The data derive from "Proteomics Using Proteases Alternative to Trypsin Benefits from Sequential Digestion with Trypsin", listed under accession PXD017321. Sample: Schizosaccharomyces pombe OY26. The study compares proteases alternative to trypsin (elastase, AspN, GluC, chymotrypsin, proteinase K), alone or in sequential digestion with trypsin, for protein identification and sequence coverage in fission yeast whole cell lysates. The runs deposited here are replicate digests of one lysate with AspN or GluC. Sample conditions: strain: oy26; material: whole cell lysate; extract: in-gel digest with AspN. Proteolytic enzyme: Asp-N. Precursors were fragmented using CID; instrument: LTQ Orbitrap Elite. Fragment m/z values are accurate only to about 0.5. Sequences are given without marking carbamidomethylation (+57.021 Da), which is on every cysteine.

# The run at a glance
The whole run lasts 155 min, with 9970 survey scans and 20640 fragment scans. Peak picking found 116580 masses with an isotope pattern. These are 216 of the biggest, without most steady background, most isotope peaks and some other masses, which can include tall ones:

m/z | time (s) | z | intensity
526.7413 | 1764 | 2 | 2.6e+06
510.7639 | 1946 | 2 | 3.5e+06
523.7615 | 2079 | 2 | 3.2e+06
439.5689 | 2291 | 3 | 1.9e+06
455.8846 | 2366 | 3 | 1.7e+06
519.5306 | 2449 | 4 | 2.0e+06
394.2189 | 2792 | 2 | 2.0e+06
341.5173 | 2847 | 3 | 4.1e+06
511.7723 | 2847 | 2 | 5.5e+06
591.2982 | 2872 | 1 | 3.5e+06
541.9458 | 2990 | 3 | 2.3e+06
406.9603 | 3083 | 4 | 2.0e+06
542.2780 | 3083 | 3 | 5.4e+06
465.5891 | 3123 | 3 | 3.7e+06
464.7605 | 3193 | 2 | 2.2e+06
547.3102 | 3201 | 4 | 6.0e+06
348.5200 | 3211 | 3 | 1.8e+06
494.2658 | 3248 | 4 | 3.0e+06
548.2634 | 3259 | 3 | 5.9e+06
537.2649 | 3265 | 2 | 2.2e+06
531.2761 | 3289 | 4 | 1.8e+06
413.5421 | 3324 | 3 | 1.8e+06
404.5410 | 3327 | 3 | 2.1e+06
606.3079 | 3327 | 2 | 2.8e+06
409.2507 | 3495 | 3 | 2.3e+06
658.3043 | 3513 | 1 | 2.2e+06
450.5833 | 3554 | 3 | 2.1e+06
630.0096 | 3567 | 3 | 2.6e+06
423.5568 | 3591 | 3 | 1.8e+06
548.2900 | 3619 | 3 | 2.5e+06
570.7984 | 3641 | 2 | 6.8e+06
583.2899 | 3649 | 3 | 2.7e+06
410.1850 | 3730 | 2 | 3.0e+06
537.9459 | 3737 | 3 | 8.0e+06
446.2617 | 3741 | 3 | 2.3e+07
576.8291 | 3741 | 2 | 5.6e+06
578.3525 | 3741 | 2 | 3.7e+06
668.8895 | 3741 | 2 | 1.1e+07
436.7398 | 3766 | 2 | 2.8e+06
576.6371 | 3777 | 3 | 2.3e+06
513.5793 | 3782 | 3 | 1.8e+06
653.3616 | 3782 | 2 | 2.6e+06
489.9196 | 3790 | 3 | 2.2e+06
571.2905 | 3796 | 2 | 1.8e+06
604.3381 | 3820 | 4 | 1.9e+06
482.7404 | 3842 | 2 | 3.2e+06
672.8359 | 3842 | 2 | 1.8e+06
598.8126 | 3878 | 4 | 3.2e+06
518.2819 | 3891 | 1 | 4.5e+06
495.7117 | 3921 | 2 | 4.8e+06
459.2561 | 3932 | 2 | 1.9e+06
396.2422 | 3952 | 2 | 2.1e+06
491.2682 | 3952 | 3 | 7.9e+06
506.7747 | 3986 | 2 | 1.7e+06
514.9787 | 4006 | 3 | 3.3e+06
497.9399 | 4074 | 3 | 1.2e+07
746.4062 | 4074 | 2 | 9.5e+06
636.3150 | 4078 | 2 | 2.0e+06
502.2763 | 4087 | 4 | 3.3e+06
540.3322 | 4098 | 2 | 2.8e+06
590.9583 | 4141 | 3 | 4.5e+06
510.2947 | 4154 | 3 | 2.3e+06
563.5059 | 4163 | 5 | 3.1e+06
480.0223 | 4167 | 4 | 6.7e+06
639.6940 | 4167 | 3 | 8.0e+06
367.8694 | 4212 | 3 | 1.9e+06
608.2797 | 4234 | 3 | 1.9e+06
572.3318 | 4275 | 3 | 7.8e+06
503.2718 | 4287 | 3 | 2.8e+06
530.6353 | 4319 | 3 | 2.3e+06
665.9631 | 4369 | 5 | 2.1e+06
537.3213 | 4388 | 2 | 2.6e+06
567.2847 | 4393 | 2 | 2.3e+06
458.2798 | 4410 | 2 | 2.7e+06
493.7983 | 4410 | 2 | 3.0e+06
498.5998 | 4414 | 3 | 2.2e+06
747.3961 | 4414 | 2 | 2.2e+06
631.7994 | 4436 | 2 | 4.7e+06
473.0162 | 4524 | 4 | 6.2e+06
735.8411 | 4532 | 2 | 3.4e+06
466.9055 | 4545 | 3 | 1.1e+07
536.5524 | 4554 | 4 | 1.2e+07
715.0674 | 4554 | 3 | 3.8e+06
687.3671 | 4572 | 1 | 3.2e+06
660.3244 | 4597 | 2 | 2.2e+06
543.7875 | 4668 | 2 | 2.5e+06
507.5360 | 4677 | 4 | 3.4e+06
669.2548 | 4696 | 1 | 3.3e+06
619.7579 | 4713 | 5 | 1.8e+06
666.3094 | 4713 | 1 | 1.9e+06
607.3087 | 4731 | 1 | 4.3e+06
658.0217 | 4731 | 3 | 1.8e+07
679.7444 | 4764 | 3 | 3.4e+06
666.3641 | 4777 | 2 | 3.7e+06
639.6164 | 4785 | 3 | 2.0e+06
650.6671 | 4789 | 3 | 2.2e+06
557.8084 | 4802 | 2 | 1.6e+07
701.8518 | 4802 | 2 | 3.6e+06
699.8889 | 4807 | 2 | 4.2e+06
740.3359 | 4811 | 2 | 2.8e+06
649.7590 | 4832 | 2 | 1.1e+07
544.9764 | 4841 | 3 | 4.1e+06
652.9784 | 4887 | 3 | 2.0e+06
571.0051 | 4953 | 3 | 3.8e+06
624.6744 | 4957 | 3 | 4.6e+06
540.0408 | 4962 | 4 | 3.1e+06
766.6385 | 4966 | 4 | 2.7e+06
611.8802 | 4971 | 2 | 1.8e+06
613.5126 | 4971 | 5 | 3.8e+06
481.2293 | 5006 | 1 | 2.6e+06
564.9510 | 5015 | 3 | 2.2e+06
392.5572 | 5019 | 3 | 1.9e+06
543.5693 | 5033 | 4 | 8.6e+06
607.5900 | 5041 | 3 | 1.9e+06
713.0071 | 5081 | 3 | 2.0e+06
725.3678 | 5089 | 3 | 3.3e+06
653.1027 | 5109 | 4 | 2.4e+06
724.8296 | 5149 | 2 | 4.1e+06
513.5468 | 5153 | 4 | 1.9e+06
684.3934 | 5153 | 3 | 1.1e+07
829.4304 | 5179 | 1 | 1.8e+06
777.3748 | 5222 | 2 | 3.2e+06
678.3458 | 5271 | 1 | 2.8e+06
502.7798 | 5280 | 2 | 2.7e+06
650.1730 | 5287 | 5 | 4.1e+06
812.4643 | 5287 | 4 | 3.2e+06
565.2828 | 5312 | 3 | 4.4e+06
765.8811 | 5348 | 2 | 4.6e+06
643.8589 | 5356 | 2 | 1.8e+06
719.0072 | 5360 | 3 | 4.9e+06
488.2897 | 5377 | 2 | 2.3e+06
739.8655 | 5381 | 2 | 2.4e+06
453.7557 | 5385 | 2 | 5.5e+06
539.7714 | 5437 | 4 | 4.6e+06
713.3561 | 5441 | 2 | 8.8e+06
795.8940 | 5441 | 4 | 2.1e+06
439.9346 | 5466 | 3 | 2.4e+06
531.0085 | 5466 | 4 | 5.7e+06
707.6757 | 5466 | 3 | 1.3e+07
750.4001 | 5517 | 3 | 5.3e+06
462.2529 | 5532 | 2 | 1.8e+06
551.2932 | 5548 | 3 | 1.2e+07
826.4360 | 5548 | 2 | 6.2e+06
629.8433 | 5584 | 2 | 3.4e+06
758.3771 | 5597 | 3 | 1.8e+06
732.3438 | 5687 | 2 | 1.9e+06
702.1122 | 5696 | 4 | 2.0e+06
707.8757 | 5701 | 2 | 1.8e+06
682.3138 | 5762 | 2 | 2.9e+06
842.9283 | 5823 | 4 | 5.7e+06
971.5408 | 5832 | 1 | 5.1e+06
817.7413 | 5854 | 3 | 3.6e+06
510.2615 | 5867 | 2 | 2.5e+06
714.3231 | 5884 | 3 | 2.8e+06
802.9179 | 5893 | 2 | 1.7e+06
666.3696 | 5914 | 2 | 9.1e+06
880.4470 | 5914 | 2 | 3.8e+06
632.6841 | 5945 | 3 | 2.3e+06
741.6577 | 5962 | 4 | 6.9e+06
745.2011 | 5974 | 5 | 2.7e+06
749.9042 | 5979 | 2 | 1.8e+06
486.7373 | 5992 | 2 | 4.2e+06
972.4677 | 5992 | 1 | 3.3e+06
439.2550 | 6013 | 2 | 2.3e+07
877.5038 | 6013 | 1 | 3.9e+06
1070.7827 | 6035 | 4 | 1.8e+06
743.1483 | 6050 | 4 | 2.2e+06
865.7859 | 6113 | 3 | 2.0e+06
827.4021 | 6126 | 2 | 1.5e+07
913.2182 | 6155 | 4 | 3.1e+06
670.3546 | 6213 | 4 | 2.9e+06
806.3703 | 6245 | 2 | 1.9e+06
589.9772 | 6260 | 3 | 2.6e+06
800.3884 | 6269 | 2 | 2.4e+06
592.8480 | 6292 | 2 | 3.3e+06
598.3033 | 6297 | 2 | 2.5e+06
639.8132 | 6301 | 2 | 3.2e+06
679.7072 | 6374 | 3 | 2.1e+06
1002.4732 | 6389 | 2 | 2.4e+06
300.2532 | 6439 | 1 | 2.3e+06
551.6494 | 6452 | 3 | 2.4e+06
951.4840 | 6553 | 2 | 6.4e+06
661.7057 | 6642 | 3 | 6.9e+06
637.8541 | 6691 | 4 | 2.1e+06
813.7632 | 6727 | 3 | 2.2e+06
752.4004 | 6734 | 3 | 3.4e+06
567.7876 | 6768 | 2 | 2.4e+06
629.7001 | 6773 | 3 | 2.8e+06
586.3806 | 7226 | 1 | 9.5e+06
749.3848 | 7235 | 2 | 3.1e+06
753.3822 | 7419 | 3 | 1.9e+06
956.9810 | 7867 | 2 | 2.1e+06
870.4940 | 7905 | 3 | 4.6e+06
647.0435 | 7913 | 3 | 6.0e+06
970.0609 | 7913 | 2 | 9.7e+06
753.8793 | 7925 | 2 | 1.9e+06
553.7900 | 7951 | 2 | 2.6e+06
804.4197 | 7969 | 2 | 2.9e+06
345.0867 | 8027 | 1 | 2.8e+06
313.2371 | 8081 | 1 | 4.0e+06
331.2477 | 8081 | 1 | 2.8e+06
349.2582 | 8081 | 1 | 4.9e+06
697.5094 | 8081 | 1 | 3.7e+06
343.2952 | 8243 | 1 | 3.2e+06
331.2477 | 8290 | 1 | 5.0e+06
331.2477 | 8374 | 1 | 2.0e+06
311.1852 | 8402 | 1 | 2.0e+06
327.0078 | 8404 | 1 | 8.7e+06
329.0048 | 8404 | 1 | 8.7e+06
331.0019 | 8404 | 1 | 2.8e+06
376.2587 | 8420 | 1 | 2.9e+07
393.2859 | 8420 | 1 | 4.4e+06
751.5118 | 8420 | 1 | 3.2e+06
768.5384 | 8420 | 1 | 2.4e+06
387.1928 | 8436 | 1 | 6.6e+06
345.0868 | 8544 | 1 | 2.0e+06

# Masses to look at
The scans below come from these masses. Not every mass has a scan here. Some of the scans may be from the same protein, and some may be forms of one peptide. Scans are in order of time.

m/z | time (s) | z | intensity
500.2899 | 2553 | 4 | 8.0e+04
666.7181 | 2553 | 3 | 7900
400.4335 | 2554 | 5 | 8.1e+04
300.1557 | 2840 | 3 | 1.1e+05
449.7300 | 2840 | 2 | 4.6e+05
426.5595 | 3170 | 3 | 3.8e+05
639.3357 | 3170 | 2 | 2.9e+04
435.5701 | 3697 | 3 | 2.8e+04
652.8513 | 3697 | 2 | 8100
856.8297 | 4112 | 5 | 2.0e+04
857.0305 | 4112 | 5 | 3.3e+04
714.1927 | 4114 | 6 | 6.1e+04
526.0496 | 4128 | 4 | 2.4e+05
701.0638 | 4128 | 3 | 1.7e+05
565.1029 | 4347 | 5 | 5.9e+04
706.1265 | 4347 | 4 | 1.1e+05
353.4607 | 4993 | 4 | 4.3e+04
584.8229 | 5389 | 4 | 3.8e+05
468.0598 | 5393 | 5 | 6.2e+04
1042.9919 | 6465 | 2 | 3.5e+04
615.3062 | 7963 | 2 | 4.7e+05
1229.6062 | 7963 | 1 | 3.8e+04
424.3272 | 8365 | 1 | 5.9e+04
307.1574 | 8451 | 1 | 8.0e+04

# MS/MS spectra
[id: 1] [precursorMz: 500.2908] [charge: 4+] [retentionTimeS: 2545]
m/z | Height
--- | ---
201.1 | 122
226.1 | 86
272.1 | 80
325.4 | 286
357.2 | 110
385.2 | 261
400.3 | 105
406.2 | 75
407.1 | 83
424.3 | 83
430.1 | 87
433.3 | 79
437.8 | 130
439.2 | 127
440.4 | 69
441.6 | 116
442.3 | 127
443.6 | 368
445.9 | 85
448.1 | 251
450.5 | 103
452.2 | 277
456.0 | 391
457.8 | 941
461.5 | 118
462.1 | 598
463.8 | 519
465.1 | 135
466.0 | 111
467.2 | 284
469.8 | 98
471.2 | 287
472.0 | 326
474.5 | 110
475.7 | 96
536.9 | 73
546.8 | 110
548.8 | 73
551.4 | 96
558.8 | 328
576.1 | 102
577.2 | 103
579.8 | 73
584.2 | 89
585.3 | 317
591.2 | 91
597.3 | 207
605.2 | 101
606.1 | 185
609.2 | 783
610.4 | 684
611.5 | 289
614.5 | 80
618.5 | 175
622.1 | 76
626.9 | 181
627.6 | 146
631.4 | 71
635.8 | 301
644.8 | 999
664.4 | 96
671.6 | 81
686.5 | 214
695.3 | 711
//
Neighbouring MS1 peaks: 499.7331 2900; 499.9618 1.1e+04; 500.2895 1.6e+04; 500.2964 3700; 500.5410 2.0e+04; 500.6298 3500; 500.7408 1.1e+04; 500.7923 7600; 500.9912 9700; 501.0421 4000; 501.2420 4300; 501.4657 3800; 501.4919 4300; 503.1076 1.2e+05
Candidate sequences: {"DRIPKTATGKVQRRLVC": 0.99}
From: Oxalate--CoA ligase (pcs60, O74976)
Assignments: 558.8 = y9^2; 609.2 = y10^2 +T; 644.8 = y11^2 +A; 695.3 = y12^2 +T; 463.8 = y12^3; 272.1 = b2 +DR; 385.2 = b3 +I; 442.3 = b8^2; 536.9 = b14^3; 433.3 = b8-H2O^2; 357.2 = a3 or b10^3

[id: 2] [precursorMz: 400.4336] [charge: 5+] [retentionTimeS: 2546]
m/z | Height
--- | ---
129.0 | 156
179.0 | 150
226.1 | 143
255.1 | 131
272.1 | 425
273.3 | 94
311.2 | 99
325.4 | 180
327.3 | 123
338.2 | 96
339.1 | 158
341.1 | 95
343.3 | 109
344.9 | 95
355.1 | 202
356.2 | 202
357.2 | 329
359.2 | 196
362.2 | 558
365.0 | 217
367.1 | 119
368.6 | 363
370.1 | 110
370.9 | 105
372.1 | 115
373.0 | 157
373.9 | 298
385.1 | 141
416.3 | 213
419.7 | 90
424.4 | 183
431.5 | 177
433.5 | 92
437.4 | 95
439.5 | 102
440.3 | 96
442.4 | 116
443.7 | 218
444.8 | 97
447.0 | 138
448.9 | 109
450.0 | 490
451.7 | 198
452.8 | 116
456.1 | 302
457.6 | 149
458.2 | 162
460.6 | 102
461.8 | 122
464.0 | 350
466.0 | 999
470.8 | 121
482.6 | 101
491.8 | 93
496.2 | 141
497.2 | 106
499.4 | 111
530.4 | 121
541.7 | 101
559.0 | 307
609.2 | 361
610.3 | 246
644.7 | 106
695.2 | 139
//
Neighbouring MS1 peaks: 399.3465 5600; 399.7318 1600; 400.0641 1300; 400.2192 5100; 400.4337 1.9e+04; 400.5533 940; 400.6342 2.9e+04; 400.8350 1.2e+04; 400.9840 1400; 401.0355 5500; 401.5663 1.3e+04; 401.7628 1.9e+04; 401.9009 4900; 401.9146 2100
Same neutral mass as scan 1, at another charge and at about the same time. Recurring here: scan 1's b2, b8^2, y10^2, y11^2, y12^2 and y12^3.
Candidate sequences: {"DRIPKTATGKVQRRLVC": 0.99}
From: Oxalate--CoA ligase (pcs60, O74976)
Assignments: 179.0 = y1 +C; 466.0 = y7^2; 609.2 = y10^2 +TGK; 644.7 = y11^2 +A; 695.2 = y12^2 +T; 464.0 = y12^3; 272.1 = b2 +DR; 442.4 = b8^2; 470.8 = b9^2 +G; 357.2 = a3 or b10^3

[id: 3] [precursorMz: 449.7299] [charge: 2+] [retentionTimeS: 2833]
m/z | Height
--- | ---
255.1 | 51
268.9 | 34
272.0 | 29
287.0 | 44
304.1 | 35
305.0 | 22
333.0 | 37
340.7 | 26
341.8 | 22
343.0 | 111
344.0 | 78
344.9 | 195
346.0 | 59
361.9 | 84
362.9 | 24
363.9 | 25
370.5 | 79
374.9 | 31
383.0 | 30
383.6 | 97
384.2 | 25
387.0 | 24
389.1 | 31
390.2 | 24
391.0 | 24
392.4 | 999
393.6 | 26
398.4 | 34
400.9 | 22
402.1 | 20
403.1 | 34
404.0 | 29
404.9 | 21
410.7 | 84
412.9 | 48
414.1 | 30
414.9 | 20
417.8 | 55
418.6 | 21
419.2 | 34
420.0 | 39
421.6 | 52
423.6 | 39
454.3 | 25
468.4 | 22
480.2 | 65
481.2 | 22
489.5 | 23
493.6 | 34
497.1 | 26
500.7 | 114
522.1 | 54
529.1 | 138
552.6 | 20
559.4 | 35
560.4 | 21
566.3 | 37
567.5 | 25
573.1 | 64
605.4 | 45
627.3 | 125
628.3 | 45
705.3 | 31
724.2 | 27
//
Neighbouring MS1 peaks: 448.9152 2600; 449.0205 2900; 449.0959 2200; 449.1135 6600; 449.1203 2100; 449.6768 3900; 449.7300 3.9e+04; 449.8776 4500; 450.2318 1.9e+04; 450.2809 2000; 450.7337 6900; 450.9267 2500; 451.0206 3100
Candidate sequences: {"DRFFRTG": 0.98}
From: Oxalate--CoA ligase (pcs60, O74976)
Assignments: 480.2 = y4; 627.3 = y5 +F; 392.4 = y6^2 +R; 272.0 = b2 +DR; 419.2 = b3 +F; 566.3 = b4 +F; 361.9 = b5^2 +R; 255.1 = b2-NH3; 705.3 = b5-NH3; 481.2 = y4 isotope; 628.3 = y5 isotope

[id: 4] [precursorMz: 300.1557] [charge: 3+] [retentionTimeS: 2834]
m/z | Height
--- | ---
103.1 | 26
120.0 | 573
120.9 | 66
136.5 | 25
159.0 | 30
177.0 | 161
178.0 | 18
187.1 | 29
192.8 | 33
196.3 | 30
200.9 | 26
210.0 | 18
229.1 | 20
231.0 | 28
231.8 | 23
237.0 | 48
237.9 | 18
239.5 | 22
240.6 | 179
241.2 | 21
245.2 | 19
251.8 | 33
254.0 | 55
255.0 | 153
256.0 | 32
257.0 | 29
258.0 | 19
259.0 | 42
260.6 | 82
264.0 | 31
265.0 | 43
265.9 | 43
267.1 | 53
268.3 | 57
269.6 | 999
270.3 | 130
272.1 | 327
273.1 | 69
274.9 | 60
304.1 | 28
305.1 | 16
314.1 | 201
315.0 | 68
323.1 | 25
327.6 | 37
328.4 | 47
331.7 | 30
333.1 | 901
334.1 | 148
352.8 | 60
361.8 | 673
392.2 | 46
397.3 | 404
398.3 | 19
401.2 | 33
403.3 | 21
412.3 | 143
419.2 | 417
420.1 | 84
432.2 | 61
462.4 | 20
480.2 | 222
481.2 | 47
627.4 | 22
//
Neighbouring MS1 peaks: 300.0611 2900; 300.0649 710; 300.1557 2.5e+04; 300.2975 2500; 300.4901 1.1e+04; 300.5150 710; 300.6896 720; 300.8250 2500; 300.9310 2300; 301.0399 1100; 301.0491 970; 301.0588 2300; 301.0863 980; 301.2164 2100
The same neutral mass as scan 3, in a different charge state and at about the same time. Shared peaks include scan 3's b2, b3, b5^2, y4 and y6^2.
Candidate sequences: {"DRFFRTG": 0.99}
From: Oxalate--CoA ligase (pcs60, O74976)
Assignments: 177.0 = y2 +TG; 333.1 = y3 +R; 480.2 = y4 +F; 240.6 = y4^2; 314.1 = y5^2 +F; 392.2 = y6^2 +R; 272.1 = b2 +DR; 419.2 = b3 +F; 361.8 = b5^2 +FR; 412.3 = b6^2 +T; 159.0 = y2-H2O; 255.0 = b2-NH3; 401.2 = b3-H2O; 120.0 = imm(F); 420.1 = b3 isotope; 481.2 = y4 isotope

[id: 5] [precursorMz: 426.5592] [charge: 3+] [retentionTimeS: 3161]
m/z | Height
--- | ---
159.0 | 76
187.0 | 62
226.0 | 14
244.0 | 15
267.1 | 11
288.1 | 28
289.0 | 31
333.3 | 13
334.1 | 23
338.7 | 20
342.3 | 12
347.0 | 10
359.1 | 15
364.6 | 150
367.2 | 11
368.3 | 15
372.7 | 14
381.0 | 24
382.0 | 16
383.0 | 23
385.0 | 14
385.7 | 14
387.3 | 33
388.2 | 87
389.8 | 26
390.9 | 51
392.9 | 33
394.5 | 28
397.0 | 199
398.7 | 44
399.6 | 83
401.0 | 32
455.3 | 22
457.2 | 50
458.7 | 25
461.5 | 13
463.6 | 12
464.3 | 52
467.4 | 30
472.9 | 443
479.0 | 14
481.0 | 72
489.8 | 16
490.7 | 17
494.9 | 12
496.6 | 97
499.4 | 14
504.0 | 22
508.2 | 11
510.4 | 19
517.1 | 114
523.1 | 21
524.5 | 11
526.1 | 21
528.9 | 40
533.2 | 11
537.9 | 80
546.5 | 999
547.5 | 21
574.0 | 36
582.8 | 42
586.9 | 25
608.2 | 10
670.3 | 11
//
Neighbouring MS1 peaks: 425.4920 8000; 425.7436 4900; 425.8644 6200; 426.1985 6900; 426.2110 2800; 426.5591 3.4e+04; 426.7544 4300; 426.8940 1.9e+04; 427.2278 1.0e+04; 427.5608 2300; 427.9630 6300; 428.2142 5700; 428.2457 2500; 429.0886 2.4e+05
Candidate sequences: {"DAFFNHSKAKL": 0.99}
From: Oxalate--CoA ligase (pcs60, O74976)
Assignments: 399.6 = y7^2; 472.9 = y8^2 +F; 364.6 = y9^3 +F; 388.2 = y10^3 +A; 187.0 = b2 +DA; 334.1 = b3 +F; 159.0 = a2; 546.5 = y9^2 or y5

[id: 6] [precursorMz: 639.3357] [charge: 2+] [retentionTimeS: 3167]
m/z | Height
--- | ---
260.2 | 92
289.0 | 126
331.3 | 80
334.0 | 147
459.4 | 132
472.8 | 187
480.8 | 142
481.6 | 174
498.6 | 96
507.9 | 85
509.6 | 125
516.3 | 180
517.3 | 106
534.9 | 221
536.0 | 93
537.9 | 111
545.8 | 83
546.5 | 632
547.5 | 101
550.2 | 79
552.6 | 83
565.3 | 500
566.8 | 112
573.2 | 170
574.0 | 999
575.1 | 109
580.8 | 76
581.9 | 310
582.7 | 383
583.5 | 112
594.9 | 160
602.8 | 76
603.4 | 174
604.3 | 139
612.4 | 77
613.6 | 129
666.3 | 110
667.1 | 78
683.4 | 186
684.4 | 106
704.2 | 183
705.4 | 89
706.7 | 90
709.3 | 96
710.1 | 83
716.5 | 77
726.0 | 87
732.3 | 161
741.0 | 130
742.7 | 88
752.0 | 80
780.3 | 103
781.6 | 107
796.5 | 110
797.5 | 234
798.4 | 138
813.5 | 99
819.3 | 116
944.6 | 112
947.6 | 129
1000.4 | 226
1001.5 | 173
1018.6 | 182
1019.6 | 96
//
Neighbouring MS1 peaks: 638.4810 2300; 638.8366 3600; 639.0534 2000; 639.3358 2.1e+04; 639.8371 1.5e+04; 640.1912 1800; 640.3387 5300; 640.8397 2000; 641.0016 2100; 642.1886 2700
Candidate sequences: {"DAFFNHSKAKL": 0.99}
From: Oxalate--CoA ligase (pcs60, O74976)
Assignments: 260.2 = y2 +KL; 331.3 = y3 +A; 459.4 = y4 +K; 546.5 = y5 +S; 683.4 = y6 +H; 797.5 = y7 +N; 944.6 = y8 +F; 472.8 = y8^2; 581.9 = y10^2 +AF; 334.0 = b3 +DAF; 732.3 = b6 +FNH; 819.3 = b7 +S; 947.6 = b8 +K; 1018.6 = b9 +A; 574.0 = b10^2 +K; 1000.4 = b9-H2O; 547.5 = y5 isotope; 684.4 = y6 isotope; 798.4 = y7 isotope; 1019.6 = b9 isotope

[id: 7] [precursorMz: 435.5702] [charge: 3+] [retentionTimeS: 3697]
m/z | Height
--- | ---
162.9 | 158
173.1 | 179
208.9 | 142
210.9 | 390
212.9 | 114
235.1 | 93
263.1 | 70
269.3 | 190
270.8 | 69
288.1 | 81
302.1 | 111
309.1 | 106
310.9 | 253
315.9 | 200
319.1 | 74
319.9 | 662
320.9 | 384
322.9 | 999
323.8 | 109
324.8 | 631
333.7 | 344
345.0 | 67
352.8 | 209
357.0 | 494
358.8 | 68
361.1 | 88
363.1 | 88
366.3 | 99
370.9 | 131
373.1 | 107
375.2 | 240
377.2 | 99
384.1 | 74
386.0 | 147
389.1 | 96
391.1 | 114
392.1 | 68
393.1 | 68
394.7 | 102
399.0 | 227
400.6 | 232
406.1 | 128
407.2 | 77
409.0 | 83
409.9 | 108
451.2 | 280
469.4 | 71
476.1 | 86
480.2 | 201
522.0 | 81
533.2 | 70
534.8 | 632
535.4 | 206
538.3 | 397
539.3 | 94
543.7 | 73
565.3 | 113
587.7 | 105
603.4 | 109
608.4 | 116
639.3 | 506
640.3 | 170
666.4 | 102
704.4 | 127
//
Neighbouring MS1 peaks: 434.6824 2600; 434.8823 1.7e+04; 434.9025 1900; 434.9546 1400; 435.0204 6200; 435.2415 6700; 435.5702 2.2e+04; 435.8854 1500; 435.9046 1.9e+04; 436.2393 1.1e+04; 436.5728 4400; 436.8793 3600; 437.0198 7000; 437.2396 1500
Candidate sequences: {"SIHNITTSYRL": 0.99}
From: Oxalate--CoA ligase (pcs60, O74976)
Assignments: 288.1 = y2 +RL; 451.2 = y3 +Y; 538.3 = y4 +S; 639.3 = y5 +T; 370.9 = y6^2 +T; 565.3 = b5; 666.4 = b6 +T; 333.7 = b6^2; 384.1 = b7^2 +T; 324.8 = b6-H2O^2; 173.1 = a2; 539.3 = y4 isotope; 640.3 = y5 isotope

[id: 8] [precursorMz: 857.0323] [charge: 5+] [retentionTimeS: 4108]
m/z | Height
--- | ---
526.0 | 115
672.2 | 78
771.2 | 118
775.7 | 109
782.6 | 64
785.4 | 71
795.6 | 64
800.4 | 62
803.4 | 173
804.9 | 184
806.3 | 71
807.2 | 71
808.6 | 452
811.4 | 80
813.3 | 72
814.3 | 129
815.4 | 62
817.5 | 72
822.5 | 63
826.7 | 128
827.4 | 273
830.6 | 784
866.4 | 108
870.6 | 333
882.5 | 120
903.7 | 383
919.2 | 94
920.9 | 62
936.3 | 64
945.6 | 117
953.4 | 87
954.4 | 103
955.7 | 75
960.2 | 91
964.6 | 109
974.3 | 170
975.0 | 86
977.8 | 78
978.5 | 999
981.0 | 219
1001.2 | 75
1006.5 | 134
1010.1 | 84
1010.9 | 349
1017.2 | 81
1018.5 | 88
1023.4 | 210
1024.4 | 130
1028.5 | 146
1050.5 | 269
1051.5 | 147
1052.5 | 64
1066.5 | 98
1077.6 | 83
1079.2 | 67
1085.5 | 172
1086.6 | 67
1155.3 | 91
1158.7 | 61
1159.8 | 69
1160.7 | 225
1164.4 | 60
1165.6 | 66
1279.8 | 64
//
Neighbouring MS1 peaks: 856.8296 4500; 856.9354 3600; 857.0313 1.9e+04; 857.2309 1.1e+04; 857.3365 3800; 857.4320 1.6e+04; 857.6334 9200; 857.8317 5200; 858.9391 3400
Candidate sequences: {"DQKGNEMPQGKEGEICVRGINVTKGYLNNPAANKSSFTK picked at isotope +1": 0.85}
From: Oxalate--CoA ligase (pcs60, O74976)
Assignments: 811.4 = y7; 882.5 = y8 +A; 953.4 = y9 +A; 1050.5 = y10 +P; 526.0 = y10^2; 870.6 = y16^2; 827.4 = y23^3; 1023.4 = y28^3; 803.4 = b7; 1028.5 = b9 +PQ; 1085.5 = b10 +G; 814.3 = b22^3; 785.4 = b7-H2O; 1051.5 = y10 isotope; 1086.6 = b10 isotope

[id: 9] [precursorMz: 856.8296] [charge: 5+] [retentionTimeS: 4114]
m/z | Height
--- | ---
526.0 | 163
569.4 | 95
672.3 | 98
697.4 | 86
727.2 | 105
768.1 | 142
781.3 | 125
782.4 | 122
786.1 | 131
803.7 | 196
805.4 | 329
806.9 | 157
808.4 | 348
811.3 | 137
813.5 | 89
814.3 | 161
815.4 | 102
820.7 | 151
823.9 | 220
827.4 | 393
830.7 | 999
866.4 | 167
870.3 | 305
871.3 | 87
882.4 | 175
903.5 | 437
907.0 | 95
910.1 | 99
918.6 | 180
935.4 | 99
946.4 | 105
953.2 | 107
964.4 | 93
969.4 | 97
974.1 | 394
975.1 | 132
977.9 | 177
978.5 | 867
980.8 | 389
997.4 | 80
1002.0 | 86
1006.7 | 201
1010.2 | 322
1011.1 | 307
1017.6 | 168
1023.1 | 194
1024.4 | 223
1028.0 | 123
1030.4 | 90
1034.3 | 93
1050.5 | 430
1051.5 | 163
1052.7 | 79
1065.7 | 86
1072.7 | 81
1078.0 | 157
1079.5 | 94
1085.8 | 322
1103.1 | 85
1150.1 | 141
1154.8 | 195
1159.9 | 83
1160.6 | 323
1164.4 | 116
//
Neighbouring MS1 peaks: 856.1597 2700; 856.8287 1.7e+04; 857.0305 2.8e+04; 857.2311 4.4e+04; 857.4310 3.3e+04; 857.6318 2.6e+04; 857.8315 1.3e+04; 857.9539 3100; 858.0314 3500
Candidate sequences: {"DQKGNEMPQGKEGEICVRGINVTKGYLNNPAANKSSFTK": 0.90}
From: Oxalate--CoA ligase (pcs60, O74976)
Assignments: 569.4 = y5; 697.4 = y6 +K; 1050.5 = y10; 827.4 = y23^3; 672.3 = b6; 882.4 = y8 or b8-H2O; 1051.5 = y10 isotope

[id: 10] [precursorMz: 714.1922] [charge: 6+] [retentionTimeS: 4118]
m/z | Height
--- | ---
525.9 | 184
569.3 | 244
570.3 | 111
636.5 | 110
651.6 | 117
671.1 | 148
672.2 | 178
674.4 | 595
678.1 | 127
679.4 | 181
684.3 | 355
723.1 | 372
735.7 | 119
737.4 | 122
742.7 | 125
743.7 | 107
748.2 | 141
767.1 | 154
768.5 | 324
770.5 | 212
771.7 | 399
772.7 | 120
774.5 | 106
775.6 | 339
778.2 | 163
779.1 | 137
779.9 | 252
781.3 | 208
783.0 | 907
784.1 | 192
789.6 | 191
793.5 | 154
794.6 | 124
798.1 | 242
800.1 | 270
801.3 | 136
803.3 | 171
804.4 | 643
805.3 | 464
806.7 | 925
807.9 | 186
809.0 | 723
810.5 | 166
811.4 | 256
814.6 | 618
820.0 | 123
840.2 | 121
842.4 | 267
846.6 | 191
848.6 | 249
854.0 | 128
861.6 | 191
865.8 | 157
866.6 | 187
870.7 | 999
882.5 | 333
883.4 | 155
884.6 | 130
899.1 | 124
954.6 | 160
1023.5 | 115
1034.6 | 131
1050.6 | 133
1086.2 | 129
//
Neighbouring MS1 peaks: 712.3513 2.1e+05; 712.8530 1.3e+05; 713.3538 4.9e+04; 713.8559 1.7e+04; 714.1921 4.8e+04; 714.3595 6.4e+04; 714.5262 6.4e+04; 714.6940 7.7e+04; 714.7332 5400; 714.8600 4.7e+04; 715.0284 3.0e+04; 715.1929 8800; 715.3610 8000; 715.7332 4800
Candidate sequences: {"DQKGNEMPQGKEGEICVRGINVTKGYLNNPAANKSSFTK": 0.90}
From: Oxalate--CoA ligase (pcs60, O74976)
Assignments: 569.3 = y5; 811.4 = y7 +NK; 882.5 = y8 +A; 1050.6 = y10 +PA; 806.7 = y15^2; 870.7 = y16^2 +K; 723.1 = y20^3; 803.3 = b7; 672.2 = b6 or b12^2; 570.3 = y5 isotope; 883.4 = y8 isotope

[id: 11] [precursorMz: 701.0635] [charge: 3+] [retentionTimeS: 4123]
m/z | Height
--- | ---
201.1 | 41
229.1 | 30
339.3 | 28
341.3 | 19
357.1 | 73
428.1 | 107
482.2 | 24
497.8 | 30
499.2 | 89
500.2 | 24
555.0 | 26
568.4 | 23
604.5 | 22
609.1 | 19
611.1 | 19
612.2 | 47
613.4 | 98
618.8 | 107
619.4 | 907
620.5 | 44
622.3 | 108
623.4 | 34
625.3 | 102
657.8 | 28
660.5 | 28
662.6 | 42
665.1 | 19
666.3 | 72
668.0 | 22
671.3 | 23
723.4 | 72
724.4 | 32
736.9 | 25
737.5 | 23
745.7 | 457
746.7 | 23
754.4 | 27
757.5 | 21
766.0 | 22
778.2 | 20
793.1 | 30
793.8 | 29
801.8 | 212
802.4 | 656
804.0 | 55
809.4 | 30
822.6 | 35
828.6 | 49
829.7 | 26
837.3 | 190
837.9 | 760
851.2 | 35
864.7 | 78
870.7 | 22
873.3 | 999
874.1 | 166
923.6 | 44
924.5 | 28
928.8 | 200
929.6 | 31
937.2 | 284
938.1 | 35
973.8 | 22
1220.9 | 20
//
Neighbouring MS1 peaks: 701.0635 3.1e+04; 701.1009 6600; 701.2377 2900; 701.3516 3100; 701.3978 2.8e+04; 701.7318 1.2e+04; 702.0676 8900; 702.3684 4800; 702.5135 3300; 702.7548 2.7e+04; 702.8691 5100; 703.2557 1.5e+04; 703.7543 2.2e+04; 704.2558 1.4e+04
Candidate sequences: {"DIQAAINPVAGKTVTPKQLH": 0.99}
From: Oxalate--CoA ligase (pcs60, O74976)
Assignments: 622.3 = y5; 723.4 = y6 +T; 822.6 = y7 +V; 923.6 = y8 +T; 745.7 = y14^2; 802.4 = y15^2 +I; 837.9 = y16^2 +A; 873.3 = y17^2 +A; 937.2 = y18^2 +Q; 625.3 = y18^3; 229.1 = b2 +DI; 357.1 = b3 +Q; 428.1 = b4 +A; 499.2 = b5 +A; 612.2 = b6 +I; 482.2 = b5-NH3; 201.1 = a2; 500.2 = b5 isotope; 623.4 = y5 isotope; 724.4 = y6 isotope; 924.5 = y8 isotope

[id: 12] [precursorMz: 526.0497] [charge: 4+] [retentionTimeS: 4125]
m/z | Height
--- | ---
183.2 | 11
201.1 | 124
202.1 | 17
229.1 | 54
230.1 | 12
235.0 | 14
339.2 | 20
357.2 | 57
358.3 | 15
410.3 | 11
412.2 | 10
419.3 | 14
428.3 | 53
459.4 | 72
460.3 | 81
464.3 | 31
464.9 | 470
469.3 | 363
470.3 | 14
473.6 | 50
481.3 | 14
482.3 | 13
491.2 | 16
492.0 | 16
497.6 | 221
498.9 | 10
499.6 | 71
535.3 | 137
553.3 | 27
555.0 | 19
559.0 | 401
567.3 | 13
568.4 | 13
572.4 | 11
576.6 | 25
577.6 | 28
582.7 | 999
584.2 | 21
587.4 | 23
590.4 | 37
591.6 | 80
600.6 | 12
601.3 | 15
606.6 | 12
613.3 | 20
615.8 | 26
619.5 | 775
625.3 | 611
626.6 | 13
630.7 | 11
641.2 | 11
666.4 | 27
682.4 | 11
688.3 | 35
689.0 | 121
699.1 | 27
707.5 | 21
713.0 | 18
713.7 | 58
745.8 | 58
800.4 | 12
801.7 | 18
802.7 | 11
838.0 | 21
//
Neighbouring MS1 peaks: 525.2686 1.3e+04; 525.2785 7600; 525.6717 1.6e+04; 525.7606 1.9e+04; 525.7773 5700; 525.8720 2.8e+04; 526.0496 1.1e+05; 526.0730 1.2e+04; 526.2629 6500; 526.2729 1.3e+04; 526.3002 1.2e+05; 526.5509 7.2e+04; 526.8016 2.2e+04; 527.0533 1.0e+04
The same neutral mass as scan 11, in a different charge state and at about the same time. Recurring here: scan 11's b2, b3, b4 and y18^3.
Candidate sequences: {"DIQAAINPVAGKTVTPKQLH": 0.90}
From: Oxalate--CoA ligase (pcs60, O74976)
Assignments: 535.3 = y15^3; 559.0 = y16^3 +A; 582.7 = y17^3 +A; 625.3 = y18^3 +Q; 229.1 = b2 +DI; 357.2 = b3 +Q; 428.3 = b4 +A; 339.2 = b3-H2O; 201.1 = a2; 497.6 = b10^2 or y14^3; 358.3 = b3 isotope

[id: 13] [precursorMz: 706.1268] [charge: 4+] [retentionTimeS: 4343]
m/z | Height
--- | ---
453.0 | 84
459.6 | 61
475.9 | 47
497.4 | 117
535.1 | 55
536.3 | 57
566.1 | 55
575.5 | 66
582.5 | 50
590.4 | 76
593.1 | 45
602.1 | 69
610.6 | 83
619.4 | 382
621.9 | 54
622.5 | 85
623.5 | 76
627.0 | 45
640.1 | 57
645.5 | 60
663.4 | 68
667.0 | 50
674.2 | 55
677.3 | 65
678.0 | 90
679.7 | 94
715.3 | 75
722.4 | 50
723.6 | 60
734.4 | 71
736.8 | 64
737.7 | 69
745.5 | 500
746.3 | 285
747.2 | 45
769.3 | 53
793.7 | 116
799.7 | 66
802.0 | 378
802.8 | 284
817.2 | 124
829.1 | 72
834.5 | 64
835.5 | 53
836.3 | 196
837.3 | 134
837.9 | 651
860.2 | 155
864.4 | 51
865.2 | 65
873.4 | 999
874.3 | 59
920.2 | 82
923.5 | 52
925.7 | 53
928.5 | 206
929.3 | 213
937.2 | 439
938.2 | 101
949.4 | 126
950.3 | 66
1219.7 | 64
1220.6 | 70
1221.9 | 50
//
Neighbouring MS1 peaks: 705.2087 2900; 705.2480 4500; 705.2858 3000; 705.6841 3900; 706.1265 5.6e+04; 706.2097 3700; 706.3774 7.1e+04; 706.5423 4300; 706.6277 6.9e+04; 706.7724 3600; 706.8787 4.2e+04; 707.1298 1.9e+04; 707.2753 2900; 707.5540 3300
Relative to scan 11, this peptide measures about 720.31 Da heavier. Recurring here: scan 11's y5, y6, y8, y14^2, y15^2, y16^2, y17^2 and y18^2. Shifted by that mass: scan 11's b2 to 949.4 (b8 here), b5 to 1219.7 (b11 here).
Candidate sequences: {"DEKYGQDIQAAINPVAGKTVTPKQLH": 0.99}
From: Oxalate--CoA ligase (pcs60, O74976)
Assignments: 622.5 = y5; 723.6 = y6 +T; 923.5 = y8 +TV; 745.5 = y14^2; 497.4 = y14^3; 802.0 = y15^2 +I; 837.9 = y16^2 +A; 873.4 = y17^2 +A; 937.2 = y18^2 +Q; 817.2 = y23^3; 860.2 = y24^3 +K; 536.3 = b4; 836.3 = b7 +GQD; 949.4 = b8 +I; 1219.7 = b11 +QAA; 610.6 = b11^2; 679.7 = y13-H2O^2; 837.3 = b7 isotope; 950.3 = b8 isotope

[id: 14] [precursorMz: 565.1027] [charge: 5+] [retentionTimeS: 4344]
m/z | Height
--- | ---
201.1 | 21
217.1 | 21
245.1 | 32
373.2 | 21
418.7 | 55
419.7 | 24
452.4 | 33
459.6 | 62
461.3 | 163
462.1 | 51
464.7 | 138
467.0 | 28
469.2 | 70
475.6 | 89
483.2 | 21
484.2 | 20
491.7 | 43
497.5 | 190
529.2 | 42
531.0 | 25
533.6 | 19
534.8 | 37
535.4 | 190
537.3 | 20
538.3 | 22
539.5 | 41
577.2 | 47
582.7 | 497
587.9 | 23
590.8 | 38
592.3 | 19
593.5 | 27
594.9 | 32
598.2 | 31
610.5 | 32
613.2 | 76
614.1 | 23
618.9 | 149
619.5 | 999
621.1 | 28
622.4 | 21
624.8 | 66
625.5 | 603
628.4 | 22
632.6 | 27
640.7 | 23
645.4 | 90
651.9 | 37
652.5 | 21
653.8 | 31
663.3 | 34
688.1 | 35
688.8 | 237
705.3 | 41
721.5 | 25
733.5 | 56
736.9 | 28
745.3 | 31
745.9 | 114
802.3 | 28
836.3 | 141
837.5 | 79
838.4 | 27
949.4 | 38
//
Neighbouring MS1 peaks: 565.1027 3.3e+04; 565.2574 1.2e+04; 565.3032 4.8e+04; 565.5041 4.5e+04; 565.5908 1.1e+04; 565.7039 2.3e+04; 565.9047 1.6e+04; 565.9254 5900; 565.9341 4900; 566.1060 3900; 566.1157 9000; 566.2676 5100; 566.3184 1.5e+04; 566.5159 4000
Same neutral mass as scan 13, at another charge and at about the same time. Recurring here: that scan's b7, b8, y5, y14^2 and y14^3.
Candidate sequences: {"DEKYGQDIQAAINPVAGKTVTPKQLH": 0.99}
From: Oxalate--CoA ligase (pcs60, O74976)
Assignments: 622.4 = y5; 688.8 = y13^2; 745.9 = y14^2 +N; 497.5 = y14^3; 535.4 = y15^3 +I; 582.7 = y17^3 +AA; 625.5 = y18^3 +Q; 245.1 = b2 +DE; 373.2 = b3 +K; 836.3 = b7; 949.4 = b8 +I; 475.6 = b8^2; 217.1 = a2

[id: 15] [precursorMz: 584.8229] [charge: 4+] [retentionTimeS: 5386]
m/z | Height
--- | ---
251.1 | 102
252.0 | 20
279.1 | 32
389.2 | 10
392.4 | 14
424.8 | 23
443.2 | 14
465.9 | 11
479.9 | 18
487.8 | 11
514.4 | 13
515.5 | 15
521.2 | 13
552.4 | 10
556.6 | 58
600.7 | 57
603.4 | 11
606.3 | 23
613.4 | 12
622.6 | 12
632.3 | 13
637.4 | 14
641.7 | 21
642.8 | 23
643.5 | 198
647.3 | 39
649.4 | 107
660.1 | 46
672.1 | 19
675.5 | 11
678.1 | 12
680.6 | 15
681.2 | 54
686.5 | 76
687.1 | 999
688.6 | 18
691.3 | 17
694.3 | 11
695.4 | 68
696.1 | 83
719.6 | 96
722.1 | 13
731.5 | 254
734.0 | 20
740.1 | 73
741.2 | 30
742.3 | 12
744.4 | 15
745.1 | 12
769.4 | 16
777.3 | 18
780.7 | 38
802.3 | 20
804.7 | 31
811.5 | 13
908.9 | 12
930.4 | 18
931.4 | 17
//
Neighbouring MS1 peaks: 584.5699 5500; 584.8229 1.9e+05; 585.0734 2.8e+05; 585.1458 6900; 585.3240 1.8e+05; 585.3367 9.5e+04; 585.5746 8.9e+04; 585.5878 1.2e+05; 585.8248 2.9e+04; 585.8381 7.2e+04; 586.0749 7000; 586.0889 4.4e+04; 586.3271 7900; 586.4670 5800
Candidate sequences: {"DYLEQKVAAFKIPKKFYFT": 0.99}
From: Oxalate--CoA ligase (pcs60, O74976)
Assignments: 660.1 = y10^2; 780.7 = y13^2 +VAA; 606.3 = y15^3 +QK; 687.1 = y17^3 +LE; 279.1 = b2 +DY; 649.4 = b5 +LEQ; 647.3 = b11^2; 686.5 = y11-H2O^2; 251.1 = a2; 643.5 = y16-NH3^3 or y16-H2O^3

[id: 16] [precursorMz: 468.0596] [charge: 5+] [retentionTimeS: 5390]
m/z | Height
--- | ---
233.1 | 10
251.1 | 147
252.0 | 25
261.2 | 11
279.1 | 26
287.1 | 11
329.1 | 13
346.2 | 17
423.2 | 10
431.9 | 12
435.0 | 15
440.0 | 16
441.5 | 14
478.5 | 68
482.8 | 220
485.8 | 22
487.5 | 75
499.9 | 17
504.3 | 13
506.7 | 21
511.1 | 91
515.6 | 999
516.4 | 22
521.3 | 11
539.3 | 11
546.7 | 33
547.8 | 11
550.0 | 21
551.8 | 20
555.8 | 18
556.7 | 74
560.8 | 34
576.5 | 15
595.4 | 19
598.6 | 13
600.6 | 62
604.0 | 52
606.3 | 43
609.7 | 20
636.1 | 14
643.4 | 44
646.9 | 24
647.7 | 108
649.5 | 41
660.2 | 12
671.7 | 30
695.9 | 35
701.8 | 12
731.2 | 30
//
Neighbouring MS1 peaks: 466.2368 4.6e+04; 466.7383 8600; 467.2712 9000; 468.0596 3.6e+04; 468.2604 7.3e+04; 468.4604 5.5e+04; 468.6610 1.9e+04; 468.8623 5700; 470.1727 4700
Candidate sequences: {"DYLEQKVAAFKIPKKFYFT": 0.90}
From: Oxalate--CoA ligase (pcs60, O74976)
Assignments: 731.2 = y12^2; 279.1 = b2 +DY; 647.7 = b11^2; 251.1 = a2

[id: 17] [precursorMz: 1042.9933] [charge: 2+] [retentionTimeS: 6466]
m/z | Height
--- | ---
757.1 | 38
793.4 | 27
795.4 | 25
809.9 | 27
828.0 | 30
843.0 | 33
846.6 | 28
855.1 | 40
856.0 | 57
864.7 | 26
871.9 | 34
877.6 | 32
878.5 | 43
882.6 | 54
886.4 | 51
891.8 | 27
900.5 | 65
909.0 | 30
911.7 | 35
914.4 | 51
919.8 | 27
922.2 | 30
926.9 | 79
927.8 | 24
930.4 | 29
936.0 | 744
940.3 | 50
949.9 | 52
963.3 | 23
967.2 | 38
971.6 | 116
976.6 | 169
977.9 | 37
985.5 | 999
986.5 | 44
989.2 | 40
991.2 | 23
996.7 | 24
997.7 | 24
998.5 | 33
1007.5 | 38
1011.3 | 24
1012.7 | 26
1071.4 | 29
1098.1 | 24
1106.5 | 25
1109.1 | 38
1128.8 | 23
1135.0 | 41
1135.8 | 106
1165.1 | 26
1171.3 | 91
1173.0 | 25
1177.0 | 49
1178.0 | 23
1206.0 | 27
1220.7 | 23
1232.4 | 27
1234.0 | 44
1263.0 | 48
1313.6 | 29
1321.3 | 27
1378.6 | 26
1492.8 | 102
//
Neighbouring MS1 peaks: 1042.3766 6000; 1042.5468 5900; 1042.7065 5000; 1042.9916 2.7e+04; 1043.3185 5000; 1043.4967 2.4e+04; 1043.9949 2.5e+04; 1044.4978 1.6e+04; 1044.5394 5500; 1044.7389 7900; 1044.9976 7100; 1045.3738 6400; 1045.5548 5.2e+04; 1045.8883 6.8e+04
Candidate sequences: {"DAVLMQHPDVSEAVCFAVP": 0.85}
From: Oxalate--CoA ligase (pcs60, O74976)
Assignments: 795.4 = b7; 1007.5 = b9 +PD; 1106.5 = b10 +V; 1492.8 = b14; 936.0 = b17^2 +CFA; 976.6 = y18-H2O^2 or b18-H2O^2; 985.5 = y18^2 or b18^2

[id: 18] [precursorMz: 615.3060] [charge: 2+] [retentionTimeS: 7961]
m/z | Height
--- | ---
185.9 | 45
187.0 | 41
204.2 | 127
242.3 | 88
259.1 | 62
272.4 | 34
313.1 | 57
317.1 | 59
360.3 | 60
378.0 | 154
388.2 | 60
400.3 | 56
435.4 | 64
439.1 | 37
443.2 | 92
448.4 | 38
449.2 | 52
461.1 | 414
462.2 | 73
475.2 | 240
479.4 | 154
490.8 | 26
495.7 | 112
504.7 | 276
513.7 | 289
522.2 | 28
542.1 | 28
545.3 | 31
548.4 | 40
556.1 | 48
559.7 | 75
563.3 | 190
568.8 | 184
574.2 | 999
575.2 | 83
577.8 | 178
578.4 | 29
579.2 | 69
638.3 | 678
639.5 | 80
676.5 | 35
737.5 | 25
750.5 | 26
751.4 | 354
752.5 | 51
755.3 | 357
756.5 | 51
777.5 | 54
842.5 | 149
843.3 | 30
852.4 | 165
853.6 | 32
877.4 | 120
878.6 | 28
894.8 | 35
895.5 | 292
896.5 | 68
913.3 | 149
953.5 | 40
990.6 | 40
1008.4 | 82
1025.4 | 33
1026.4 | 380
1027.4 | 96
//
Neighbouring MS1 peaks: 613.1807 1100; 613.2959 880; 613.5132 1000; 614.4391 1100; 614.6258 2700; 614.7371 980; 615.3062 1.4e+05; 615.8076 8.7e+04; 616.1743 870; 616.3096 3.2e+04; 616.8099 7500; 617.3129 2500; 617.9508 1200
Candidate sequences: {"(ac)-SFTTLYSAIQG": 0.99}
From: Oxalate--CoA ligase (pcs60, O74976)
Assignments: 204.2 = y2 +QG; 317.1 = y3 +I; 388.2 = y4 +A; 475.2 = y5 +S; 638.3 = y6 +Y; 751.4 = y7 +L; 852.4 = y8 +T; 953.5 = y9 +T; 378.0 = b3 +(ac)-SFT; 479.4 = b4 +T; 755.3 = b6 +LY; 913.3 = b8 +SA; 1026.4 = b9 +I; 259.1 = b2-H2O; 461.1 = b4-H2O; 574.2 = b5-H2O; 1008.4 = b9-H2O; 462.2 = b4-H2O isotope; 575.2 = b5-H2O isotope; 639.5 = y6 isotope; 752.5 = y7 isotope; 1027.4 = b9 isotope

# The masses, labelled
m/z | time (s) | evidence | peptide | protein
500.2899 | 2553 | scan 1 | DRIPKTATGKVQRRLVC | pcs60
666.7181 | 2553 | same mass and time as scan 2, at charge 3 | DRIPKTATGKVQRRLVC | pcs60
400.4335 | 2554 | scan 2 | DRIPKTATGKVQRRLVC | pcs60
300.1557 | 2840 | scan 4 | DRFFRTG | pcs60
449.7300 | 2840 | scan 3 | DRFFRTG | pcs60
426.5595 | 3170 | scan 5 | DAFFNHSKAKL | pcs60
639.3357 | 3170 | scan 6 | DAFFNHSKAKL | pcs60
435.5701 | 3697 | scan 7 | SIHNITTSYRL | pcs60
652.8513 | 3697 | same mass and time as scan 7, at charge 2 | SIHNITTSYRL | pcs60
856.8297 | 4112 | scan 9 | DQKGNEMPQGKEGEICVRGINVTKGYLNNPAANKSSFTK | pcs60
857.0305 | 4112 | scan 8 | DQKGNEMPQGKEGEICVRGINVTKGYLNNPAANKSSFTK picked at isotope +1 | pcs60
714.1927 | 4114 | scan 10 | DQKGNEMPQGKEGEICVRGINVTKGYLNNPAANKSSFTK | pcs60
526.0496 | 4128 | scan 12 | DIQAAINPVAGKTVTPKQLH | pcs60
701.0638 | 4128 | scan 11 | DIQAAINPVAGKTVTPKQLH | pcs60
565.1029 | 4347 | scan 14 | DEKYGQDIQAAINPVAGKTVTPKQLH | pcs60
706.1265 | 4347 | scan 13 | DEKYGQDIQAAINPVAGKTVTPKQLH | pcs60
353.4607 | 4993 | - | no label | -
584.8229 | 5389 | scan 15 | DYLEQKVAAFKIPKKFYFT | pcs60
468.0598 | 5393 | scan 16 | DYLEQKVAAFKIPKKFYFT | pcs60
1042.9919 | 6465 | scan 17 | DAVLMQHPDVSEAVCFAVP | pcs60
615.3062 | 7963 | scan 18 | (ac)-SFTTLYSAIQG | pcs60
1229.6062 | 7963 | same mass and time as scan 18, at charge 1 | (ac)-SFTTLYSAIQG | pcs60
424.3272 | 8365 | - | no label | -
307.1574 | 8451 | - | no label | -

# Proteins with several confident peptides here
- Scans 1, 2, 3, 4, 5, 6, 7, 8, 9, 10, 11, 12, 13, 14, 15, 16, 17 and 18: 10 peptides of Oxalate--CoA ligase (pcs60, O74976). These scans cover residues 2-12, 189-199, 342-387 and 421-512 of its 512 residues.